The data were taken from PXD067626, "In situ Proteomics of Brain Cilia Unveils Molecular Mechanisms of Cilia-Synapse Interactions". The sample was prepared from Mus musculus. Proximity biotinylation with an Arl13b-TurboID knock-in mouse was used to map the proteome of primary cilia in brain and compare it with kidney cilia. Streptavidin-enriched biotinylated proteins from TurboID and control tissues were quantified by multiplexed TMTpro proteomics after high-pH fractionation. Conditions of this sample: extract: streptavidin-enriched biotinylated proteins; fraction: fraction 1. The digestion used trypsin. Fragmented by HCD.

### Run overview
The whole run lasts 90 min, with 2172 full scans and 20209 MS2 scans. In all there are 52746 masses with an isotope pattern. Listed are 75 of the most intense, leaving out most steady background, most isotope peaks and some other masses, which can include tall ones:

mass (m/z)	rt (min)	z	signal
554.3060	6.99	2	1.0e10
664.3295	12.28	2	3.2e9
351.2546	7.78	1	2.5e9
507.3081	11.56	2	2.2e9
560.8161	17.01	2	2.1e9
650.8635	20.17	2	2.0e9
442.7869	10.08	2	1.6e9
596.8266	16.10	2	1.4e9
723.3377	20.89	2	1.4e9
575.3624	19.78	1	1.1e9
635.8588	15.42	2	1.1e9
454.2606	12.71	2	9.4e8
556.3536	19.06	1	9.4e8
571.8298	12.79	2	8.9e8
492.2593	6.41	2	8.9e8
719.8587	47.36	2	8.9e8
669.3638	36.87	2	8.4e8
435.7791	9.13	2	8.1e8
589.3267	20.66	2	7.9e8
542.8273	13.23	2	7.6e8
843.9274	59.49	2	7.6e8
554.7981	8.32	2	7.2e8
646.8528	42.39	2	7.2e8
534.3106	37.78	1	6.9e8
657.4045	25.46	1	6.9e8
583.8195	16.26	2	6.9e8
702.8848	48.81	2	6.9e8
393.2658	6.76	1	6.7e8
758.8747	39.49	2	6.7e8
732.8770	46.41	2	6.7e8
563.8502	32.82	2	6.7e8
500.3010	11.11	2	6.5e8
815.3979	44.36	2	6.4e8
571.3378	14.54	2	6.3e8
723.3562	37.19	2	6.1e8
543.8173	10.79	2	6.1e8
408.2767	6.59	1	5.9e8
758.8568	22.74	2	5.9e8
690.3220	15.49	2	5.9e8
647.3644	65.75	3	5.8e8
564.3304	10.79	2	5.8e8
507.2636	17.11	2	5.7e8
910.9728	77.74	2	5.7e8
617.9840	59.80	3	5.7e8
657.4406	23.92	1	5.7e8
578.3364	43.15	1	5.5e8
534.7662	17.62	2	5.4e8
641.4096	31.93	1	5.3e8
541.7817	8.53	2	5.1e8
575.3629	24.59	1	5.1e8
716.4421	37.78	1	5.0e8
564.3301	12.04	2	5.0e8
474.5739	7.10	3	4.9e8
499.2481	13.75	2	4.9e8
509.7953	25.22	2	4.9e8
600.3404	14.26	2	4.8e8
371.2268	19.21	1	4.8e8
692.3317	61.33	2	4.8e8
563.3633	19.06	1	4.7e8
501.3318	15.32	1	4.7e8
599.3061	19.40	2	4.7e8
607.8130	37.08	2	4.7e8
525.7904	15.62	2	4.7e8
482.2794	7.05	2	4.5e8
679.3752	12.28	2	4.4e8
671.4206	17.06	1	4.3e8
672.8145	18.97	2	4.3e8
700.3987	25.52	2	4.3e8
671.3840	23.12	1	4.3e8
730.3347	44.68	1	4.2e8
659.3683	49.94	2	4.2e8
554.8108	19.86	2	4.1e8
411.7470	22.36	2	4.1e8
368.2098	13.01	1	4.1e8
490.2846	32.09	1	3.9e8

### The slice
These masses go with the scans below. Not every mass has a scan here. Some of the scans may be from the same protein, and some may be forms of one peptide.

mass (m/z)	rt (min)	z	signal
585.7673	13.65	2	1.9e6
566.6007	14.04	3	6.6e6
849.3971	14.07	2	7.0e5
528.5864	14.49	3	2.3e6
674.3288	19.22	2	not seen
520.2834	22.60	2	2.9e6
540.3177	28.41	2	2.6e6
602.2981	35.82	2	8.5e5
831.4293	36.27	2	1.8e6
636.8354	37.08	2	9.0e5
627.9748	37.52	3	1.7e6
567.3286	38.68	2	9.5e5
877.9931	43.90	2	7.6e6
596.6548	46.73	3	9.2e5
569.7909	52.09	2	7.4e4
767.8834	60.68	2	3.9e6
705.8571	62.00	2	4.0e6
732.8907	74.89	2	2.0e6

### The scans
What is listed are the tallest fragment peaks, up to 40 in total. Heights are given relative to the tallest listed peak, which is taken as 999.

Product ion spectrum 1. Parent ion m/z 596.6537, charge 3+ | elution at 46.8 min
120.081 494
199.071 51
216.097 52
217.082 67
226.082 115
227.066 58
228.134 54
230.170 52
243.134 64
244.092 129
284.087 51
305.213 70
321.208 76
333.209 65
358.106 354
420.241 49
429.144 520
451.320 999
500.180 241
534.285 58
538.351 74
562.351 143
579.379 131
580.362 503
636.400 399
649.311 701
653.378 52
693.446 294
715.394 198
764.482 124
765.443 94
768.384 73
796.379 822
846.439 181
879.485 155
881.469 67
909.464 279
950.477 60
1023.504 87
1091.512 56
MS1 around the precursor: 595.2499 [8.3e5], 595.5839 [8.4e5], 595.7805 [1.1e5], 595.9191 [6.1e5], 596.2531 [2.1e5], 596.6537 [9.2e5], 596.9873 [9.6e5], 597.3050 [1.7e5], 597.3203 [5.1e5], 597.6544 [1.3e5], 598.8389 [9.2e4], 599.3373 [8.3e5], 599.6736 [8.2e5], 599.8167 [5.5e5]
Suggested sequence: (+304.21)-DNDFLNEGQK(+304.21)
Confidence: likely, 75%
Lower-ranked matches: (+304.21)-DNDFINEGQK(+304.21) - long shot, 25%
Fragment ions for the leading candidate: 451.320 is y1 | 796.379 is b4 | 649.311 is b3 | 120.081 is imm. F | 636.400 is y3 | 909.464 is b5 | 879.485 is y5 | 562.351 is y2-NH3 | 579.379 is y2 | 244.092 is int. NE | 226.082 is int. NE-H2O | 765.443 is y4 | 1023.504 is b6 | 768.384 is a4 | 305.213 is intact tag | 881.469 is a5 | 534.285 is b2 | 228.134 is int. LN | 216.097 is int. NE-CO | 420.241 is b1

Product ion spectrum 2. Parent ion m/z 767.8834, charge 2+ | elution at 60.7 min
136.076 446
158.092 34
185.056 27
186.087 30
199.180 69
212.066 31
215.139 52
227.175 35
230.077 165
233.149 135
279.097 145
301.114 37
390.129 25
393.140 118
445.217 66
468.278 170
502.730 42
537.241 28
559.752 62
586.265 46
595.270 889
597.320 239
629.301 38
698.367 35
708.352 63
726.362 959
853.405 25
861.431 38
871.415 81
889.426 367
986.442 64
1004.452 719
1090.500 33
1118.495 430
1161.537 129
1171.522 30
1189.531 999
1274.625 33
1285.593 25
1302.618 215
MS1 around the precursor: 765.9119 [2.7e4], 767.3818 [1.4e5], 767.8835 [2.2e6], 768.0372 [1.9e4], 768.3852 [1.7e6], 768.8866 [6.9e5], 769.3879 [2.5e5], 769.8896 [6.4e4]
Suggested sequence: (+304.21)-YEEYDNAIIT
Confidence: near certain, 99%
Fragment ions: 1189.531 is b7 | 726.362 is b3 | 1004.452 is b5 | 136.076 is imm. Y | 1118.495 is b6 | 889.426 is b4 | 597.320 is b2 | 1302.618 is b8 | 468.278 is b1 | 230.077 is int. DN | 279.097 is int. YD | 233.149 is y2 | 1161.537 is a7 | 393.140 is int. YDN | 871.415 is b4-H2O | 199.180 is int. II-CO | 986.442 is b5-H2O | 708.352 is b3-H2O | 215.139 is y2-H2O | 861.431 is a4 | 301.114 is int. DNA | 698.367 is a3 | 227.175 is int. II | 158.092 is int. NA-CO | 1274.625 is a8 | 1090.500 is a6 | 1171.522 is b7-H2O | 186.087 is int. NA | 1285.593 is b8-NH3

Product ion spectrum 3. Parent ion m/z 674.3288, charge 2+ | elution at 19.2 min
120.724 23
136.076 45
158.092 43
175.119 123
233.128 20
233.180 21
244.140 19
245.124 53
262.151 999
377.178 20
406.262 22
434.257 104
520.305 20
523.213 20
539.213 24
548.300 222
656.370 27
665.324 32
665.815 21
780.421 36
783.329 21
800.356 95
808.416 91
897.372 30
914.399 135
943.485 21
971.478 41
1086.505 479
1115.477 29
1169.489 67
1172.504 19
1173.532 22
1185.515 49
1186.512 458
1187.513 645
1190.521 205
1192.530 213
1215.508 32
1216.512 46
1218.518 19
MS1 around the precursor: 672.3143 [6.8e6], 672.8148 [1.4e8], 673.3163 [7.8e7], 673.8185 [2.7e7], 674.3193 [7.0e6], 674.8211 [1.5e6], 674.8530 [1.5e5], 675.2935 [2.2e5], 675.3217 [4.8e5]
Suggested sequence: (+304.21)-ENPYYDSR
Confidence: near certain, 99%
Fragment ions: 262.151 is y2 | 1086.505 is b6 | 548.300 is b2 | 914.399 is y7 | 175.119 is y1 | 434.257 is b1 | 800.356 is y6 | 808.416 is b4 | 245.124 is y2-NH3 | 136.076 is imm. Y | 158.092 is y1-NH3 | 971.478 is b5 | 780.421 is a4 | 665.324 is p-H2O²⁺ | 897.372 is y7-NH3 | 539.213 is int. PYYD | 406.262 is a1 | 1173.532 is b7 | 943.485 is a5 | 783.329 is y6-NH3 | 665.815 is p-NH3²⁺ | 523.213 is y4-NH3 | 377.178 is y3 | 520.305 is a2 | 244.140 is y2-H2O

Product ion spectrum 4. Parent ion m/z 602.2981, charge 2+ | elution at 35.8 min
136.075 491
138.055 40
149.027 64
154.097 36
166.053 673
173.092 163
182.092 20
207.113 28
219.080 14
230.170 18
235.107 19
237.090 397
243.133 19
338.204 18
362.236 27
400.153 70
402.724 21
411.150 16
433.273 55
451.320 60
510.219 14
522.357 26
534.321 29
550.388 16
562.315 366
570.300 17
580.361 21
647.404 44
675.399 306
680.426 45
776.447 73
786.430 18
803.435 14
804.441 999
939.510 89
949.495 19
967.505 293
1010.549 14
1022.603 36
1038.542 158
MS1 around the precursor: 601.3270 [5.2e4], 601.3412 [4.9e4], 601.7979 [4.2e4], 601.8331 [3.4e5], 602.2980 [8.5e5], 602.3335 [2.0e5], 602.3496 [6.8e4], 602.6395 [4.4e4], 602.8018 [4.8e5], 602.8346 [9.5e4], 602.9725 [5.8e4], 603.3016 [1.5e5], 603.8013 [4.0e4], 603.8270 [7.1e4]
Suggested sequence: (+304.21)-GAEIEYAM(+15.99)
Confidence: near certain, 99%
Fragment ions: 804.441 is b5 | 166.053 is y1 | 136.075 is imm. Y | 237.090 is y2 | 562.315 is b3 | 675.399 is b4 | 967.505 is b6 | 173.092 is y2-CH4SO | 1038.542 is b7 | 939.510 is a6 | 776.447 is a5 | 400.153 is y3 | 433.273 is b2 | 647.404 is a4 | 534.321 is a3 | 207.113 is int. YA-CO | 362.236 is b1 | 949.495 is b6-H2O | 243.133 is int. EI | 235.107 is int. YA | 786.430 is b5-H2O | 570.300 is p-CH4SO²⁺ | 219.080 is y2-H2O | 1010.549 is a7

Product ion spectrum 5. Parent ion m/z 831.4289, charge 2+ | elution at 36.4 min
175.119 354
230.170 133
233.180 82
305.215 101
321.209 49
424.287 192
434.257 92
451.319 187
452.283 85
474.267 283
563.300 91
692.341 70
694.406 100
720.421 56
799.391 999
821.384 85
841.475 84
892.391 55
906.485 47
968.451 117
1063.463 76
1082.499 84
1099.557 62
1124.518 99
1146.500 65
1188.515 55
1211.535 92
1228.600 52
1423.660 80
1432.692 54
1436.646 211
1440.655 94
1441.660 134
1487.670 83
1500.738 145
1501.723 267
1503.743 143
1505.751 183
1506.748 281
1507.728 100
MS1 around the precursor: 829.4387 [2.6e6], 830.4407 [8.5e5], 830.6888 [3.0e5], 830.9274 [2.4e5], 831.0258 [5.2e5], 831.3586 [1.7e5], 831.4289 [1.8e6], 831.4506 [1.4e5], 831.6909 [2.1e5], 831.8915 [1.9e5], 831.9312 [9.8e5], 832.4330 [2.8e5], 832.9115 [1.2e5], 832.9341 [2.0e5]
Suggested sequence: (+304.21)-EEEEFNEK(+304.21)
Confidence: near certain, 99%
Fragment ions: 451.319 is y1 | 968.451 is b5 | 305.215 is intact tag | 694.406 is y3 | 1211.535 is b7 | 434.257 is b1 | 563.300 is b2 | 821.384 is b4 | 841.475 is y4 | 1082.499 is b6 | 692.341 is b3 | 1099.557 is y6 | 1228.600 is y7

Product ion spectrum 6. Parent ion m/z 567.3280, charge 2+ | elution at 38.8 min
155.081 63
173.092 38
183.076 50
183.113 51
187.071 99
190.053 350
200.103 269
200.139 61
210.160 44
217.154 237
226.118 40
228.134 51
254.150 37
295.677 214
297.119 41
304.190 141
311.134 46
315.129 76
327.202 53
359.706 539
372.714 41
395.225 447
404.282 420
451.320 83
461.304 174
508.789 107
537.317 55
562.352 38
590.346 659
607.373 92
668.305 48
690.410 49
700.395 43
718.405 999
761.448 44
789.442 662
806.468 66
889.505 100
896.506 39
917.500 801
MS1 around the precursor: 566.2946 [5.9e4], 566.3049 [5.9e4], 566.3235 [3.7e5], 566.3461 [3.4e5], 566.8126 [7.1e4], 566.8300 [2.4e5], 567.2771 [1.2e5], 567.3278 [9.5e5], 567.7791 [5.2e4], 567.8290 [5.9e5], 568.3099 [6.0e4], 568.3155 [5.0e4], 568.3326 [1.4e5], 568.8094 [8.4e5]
Suggested sequence: (+304.21)-VGEQAQVV
Confidence: near certain, 99%
Fragment ions: 718.405 is b4 | 917.500 is b6 | 789.442 is b5 | 590.346 is b3 | 404.282 is b1 | 200.103 is int. QA | 217.154 is y2 | 461.304 is b2 | 889.505 is a6 | 187.071 is int. GE | 315.129 is int. GEQ | 200.139 is int. QV-CO | 327.202 is y3-H2O | 228.134 is int. QV | 690.410 is a4 | 761.448 is a5 | 700.395 is b4-H2O | 297.119 is int. GEQ-H2O | 562.352 is a3

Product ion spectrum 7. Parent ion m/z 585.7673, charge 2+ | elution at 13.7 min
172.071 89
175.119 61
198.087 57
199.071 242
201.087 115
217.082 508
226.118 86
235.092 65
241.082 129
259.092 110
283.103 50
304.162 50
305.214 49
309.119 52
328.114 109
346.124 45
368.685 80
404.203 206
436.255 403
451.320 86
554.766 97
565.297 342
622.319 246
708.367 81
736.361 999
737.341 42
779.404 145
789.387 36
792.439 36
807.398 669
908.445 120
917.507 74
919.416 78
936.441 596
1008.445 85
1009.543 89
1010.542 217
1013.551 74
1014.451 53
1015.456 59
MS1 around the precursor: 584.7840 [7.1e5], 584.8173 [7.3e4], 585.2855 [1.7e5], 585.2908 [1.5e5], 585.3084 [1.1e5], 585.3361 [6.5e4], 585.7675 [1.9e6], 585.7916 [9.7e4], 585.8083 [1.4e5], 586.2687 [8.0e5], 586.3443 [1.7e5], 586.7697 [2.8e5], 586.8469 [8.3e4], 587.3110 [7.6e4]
Suggested sequence: (+304.21)-MEGNAEES
Confidence: near certain, 99%
Fragment ions: 736.361 is b4 | 807.398 is b5 | 936.441 is b6 | 217.082 is y2-H2O | 436.255 is b1 | 565.297 is b2 | 622.319 is b3 | 779.404 is a5 | 241.082 is int. EE-H2O | 908.445 is a6 | 201.087 is int. AE | 259.092 is int. EE | 172.071 is int. GN | 708.367 is a4 | 919.416 is b6-NH3 | 235.092 is y2 | 305.214 is intact tag | 346.124 is y3-H2O | 789.387 is b5-H2O

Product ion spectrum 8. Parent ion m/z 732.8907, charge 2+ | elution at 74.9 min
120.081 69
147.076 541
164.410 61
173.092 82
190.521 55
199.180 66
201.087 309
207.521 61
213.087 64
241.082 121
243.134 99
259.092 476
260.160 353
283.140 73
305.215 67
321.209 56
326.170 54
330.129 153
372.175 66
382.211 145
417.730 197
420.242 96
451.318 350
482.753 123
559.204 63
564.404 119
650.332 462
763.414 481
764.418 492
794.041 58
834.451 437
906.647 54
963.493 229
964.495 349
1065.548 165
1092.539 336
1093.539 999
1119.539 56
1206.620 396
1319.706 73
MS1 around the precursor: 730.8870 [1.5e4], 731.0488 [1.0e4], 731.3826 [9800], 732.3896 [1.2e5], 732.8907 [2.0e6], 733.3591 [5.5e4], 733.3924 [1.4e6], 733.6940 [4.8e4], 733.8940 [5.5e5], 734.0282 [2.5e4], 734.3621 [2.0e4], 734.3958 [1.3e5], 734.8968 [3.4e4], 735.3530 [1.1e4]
Suggested sequence: (+304.21)-DTELAEELLQ
Confidence: near certain, 99%
Fragment ions: 147.076 is y1 | 763.414 is b4 | 650.332 is b3 | 834.451 is b5 | 260.160 is y2 | 1092.539 is b7 | 963.493 is b6 | 330.129 is int. AEE | 243.134 is y2-NH3 | 420.242 is b1 | 305.215 is intact tag | 372.175 is int. EEL

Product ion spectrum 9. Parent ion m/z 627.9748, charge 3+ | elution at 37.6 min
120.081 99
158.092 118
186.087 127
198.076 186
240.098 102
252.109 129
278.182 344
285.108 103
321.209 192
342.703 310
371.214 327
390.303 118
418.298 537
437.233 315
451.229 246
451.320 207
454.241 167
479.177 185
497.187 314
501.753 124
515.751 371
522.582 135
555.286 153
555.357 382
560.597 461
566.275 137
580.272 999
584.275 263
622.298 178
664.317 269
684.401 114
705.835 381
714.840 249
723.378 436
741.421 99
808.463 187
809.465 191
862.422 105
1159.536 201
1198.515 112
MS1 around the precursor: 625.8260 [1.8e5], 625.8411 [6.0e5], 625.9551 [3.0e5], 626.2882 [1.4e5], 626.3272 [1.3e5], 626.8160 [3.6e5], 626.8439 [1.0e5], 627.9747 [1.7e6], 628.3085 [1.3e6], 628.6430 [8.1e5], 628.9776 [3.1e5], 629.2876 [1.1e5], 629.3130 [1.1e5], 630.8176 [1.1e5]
Suggested sequence: (+304.21)-IHEGC(+57.02)EEPATHNAL
Confidence: near certain, 99%
Fragment ions: 580.272 is b7²⁺ | 418.298 is b1 | 723.378 is y7 | 555.357 is b2 | 705.835 is b10-H2O²⁺ | 515.751 is b6²⁺ | 278.182 is b2²⁺ | 371.214 is b4²⁺ | 342.703 is b3²⁺ | 664.317 is b9²⁺ | 714.840 is b10²⁺ | 451.229 is b5²⁺ | 1159.536 is b7 | 622.298 is p-NH3³⁺ | 454.241 is y4 | 555.286 is y5 | 252.109 is int. HN | 186.087 is int. NA | 390.303 is a1 | 158.092 is int. NA-CO | 684.401 is b3 | 1198.515 is y11 | 741.421 is b4

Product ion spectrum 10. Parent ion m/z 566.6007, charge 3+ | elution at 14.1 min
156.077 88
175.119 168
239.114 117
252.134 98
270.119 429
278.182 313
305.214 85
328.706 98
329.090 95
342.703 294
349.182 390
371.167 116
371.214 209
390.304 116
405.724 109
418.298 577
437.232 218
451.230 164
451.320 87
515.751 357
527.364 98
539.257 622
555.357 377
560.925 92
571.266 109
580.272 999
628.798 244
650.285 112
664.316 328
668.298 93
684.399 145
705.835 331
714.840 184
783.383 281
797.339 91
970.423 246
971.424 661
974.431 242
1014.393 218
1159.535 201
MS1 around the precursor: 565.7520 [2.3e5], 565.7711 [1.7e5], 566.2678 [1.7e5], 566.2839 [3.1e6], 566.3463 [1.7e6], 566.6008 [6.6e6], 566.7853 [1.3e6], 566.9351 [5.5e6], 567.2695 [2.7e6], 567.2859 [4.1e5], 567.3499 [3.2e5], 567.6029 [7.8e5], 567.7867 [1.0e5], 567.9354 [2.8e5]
Compared with scan 9, the neutral mass is about 184.12 Da lighter. Shared peaks include that scan's b3²⁺, b4²⁺, b5²⁺, b6²⁺, b7, b7²⁺, b9²⁺ and b10²⁺. Moved by the same mass: that scan's y4 to 270.119 (y2 here), y5 to 371.167 (y3 here), y7 to 539.257 (y5 here), y11 to 1014.393 (y9 here).
Suggested sequence: (+304.21)-IHEGC(+57.02)EEPATHN
Confidence: near certain, 99%
Fragment ions: 580.272 is b7²⁺ | 539.257 is y5 | 418.298 is b1 | 270.119 is y2 | 555.357 is b2 | 515.751 is b6²⁺ | 705.835 is b10-H2O²⁺ | 664.316 is b9²⁺ | 278.182 is b2²⁺ | 342.703 is b3²⁺ | 628.798 is b8²⁺ | 1014.393 is y9 | 371.214 is b4²⁺ | 1159.535 is b7 | 714.840 is b10²⁺ | 451.230 is b5²⁺ | 684.399 is b3 | 239.114 is int. TH | 390.304 is a1 | 371.167 is y3 | 650.285 is y6-H2O | 571.266 is b7-H2O²⁺ | 527.364 is a2 | 668.298 is y6 | 560.925 is p-NH3³⁺ | 797.339 is y7 | 305.214 is intact tag

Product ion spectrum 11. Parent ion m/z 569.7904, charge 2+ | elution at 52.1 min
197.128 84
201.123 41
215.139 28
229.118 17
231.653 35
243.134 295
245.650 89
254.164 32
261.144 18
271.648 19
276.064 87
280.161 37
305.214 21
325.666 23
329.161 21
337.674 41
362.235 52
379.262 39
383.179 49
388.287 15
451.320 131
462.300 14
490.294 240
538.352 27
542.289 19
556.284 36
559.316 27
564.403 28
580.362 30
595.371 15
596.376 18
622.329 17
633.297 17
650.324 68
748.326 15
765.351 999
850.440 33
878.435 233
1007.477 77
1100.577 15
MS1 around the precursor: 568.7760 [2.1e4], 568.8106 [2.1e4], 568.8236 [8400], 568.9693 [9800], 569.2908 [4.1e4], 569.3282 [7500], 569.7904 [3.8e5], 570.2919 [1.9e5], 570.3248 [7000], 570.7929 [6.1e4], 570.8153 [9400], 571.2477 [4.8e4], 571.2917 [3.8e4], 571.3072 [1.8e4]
Suggested sequence: (+304.21)-GQC(+57.02)DLEL
Confidence: near certain, 99%
Fragment ions: 765.351 is b4 | 243.134 is y2-H2O | 490.294 is b2 | 878.435 is b5 | 276.064 is int. C(+57.02)D | 1007.477 is b6 | 650.324 is b3 | 362.235 is b1 | 201.123 is int. DL-CO | 850.440 is a5 | 305.214 is intact tag | 261.144 is y2 | 229.118 is int. DL | 622.329 is a3 | 633.297 is b3-NH3 | 748.326 is b4-NH3 | 462.300 is a2

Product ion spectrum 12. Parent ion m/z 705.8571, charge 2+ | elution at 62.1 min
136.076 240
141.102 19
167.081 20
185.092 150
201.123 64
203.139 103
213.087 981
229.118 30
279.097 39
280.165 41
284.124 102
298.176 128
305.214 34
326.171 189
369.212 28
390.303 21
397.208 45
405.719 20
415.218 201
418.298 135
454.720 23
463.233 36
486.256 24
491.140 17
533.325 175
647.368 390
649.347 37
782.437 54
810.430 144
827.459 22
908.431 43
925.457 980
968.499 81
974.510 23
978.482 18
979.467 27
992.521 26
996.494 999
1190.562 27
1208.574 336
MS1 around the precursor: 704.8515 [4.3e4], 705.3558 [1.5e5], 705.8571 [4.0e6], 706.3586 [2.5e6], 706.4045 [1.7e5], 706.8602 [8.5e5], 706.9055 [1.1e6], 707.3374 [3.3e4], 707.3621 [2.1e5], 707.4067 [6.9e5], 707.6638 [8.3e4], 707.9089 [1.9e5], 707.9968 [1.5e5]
Suggested sequence: (+304.21)-LDNYDAPDIA
Confidence: near certain, 99%
Fragment ions: 996.494 is b6 | 213.087 is int. PD | 925.457 is b5 | 647.368 is b3 | 1208.574 is b8 | 136.076 is imm. Y | 415.218 is y4 | 326.171 is int. PDI | 533.325 is b2 | 185.092 is int. PD-CO | 810.430 is b4 | 418.298 is b1 | 203.139 is y2 | 284.124 is int. DAP | 968.499 is a6 | 201.123 is int. DI-CO | 782.437 is a4 | 397.208 is y4-H2O | 908.431 is b5-NH3 | 279.097 is int. YD | 305.214 is intact tag | 229.118 is int. DI | 1190.562 is b8-H2O | 979.467 is b6-NH3 | 486.256 is y5 | 390.303 is a1 | 978.482 is b6-H2O

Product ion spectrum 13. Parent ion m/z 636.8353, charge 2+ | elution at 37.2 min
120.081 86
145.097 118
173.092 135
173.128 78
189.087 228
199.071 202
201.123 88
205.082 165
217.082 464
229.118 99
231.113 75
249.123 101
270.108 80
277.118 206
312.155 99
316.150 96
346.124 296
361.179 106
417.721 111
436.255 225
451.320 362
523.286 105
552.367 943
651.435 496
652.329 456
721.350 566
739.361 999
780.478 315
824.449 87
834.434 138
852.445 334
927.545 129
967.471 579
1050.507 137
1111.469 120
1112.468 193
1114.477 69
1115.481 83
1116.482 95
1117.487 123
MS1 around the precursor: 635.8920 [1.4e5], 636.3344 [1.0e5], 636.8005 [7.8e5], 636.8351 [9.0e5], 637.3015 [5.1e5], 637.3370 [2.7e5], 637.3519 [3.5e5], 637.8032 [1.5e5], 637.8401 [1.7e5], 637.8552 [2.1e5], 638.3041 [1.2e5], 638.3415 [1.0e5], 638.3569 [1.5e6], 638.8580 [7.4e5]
Suggested sequence: SEEFEVTK(+304.21)
Confidence: near certain, 99%
Fragment ions: 552.367 is y2 | 651.435 is y3 | 217.082 is b2 | 451.320 is y1 | 780.478 is y4 | 346.124 is b3 | 189.087 is a2 | 199.071 is b2-H2O | 927.545 is y5 | 120.081 is imm. F

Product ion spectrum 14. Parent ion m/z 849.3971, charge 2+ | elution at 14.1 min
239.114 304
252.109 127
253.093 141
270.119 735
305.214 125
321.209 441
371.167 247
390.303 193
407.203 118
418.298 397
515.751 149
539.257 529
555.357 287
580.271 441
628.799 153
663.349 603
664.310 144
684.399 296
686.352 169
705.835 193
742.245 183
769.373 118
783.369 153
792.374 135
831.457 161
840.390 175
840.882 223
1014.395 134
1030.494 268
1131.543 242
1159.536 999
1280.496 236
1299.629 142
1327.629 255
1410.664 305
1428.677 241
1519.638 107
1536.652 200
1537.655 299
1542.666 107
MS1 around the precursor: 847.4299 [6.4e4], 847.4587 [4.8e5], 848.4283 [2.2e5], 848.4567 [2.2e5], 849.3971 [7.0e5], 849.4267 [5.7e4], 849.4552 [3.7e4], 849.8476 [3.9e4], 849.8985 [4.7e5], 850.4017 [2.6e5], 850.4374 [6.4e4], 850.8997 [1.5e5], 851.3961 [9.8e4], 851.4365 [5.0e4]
Same neutral mass as scan 10, at another charge and at about the same time. Shared peaks include that scan's b6²⁺, b7, b7²⁺, b8²⁺, y2, y3, y5 and y9.
Suggested sequence: (+304.21)-IHEGC(+57.02)EEPATHN
Confidence: near certain, 99%
Fragment ions: 1159.536 is b7 | 270.119 is y2 | 539.257 is y5 | 580.271 is b7²⁺ | 418.298 is b1 | 1410.664 is b10-H2O | 239.114 is int. TH | 684.399 is b3 | 555.357 is b2 | 1030.494 is b6 | 1327.629 is b9 | 371.167 is y3 | 1131.543 is a7 | 1428.677 is b10 | 1280.496 is y11 | 840.882 is p-NH3²⁺ | 390.303 is a1 | 705.835 is b10-H2O²⁺ | 840.390 is p-H2O²⁺ | 628.799 is b8²⁺ | 783.369 is b11²⁺ | 515.751 is b6²⁺ | 1299.629 is a9 | 253.093 is y2-NH3 | 1014.395 is y9 | 252.109 is y2-H2O | 305.214 is intact tag | 407.203 is int. PATH

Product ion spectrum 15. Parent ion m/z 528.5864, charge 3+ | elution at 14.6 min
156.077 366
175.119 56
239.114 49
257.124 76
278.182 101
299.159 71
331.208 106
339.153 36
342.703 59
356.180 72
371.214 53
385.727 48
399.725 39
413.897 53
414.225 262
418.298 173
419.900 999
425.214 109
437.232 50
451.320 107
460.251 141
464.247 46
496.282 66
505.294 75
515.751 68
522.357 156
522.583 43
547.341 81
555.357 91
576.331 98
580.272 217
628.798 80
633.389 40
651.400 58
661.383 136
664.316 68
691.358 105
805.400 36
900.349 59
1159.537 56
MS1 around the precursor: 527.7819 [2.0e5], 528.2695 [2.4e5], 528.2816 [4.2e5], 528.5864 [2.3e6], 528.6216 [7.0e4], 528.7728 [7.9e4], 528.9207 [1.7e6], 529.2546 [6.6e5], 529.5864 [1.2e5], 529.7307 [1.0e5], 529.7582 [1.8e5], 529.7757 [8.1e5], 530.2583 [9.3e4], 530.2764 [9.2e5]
Against scan 14, this peptide measures about 114.04 Da lighter. The peaks in common include that scan's b1, b2, b6²⁺, b7, b7²⁺ and b8²⁺. Moved by the same mass: scan 14's y2 to 156.077 (y1 here), y3 to 257.124 (y2 here), y5 to 425.214 (y4 here), y9 to 900.349 (y8 here).
Suggested sequence: (+304.21)-IHEGC(+57.02)EEPATH
Confidence: near certain, 99%
Fragment ions: 156.077 is y1 | 580.272 is b7²⁺ | 418.298 is b1 | 425.214 is y4 | 278.182 is b2²⁺ | 555.357 is b2 | 628.798 is b8²⁺ | 257.124 is y2 | 515.751 is b6²⁺ | 664.316 is b9²⁺ | 900.349 is y8 | 342.703 is b3²⁺ | 1159.537 is b7 | 371.214 is b4²⁺ | 239.114 is y2-H2O | 522.583 is p-H2O³⁺

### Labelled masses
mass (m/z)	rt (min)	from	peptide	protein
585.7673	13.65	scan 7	(+304.21)-MEGNAEES	Cltc
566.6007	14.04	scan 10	(+304.21)-IHEGC(+57.02)EEPATHN	Cltc
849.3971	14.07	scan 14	(+304.21)-IHEGC(+57.02)EEPATHN	Cltc
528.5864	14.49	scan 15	(+304.21)-IHEGC(+57.02)EEPATH	Cltc
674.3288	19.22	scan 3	(+304.21)-ENPYYDSR	Cltc
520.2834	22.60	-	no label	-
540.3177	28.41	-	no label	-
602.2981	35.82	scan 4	(+304.21)-GAEIEYAM(+15.99)	Mydgf
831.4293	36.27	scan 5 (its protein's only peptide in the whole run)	(+304.21)-EEEEFNEK(+304.21)	Fez1 (rests on one peptide)
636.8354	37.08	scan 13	SEEFEVTK(+304.21)	Mydgf
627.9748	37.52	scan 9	(+304.21)-IHEGC(+57.02)EEPATHNAL	Cltc
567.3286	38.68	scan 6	(+304.21)-VGEQAQVV	Cltc
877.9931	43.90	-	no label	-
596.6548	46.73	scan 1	(+304.21)-DNDFLNEGQK(+304.21) (I or L uncertain)	Pip4k2b (or a close relative)
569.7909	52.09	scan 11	(+304.21)-GQC(+57.02)DLEL	Cltc
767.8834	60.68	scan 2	(+304.21)-YEEYDNAIIT	Cltc
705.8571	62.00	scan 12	(+304.21)-LDNYDAPDIA	Cltc
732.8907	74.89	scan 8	(+304.21)-DTELAEELLQ	Cltc

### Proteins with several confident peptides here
- Scans 2, 3, 6, 7, 8, 9, 10, 11, 12, 14 and 15: 10 peptides of Clathrin heavy chain 1 (Cltc, Q68FD5). These scans cover residues 44-51, 206-213, 866-879, 896-903, 924-930, 1047-1056, 1368-1377 and 1546-1555 of its 1675 residues.
- Scans 4 and 13: 2 peptides of Myeloid-derived growth factor (Mydgf, Q9CPT4). These scans cover residues 107-114 and 131-138 of its 166 residues.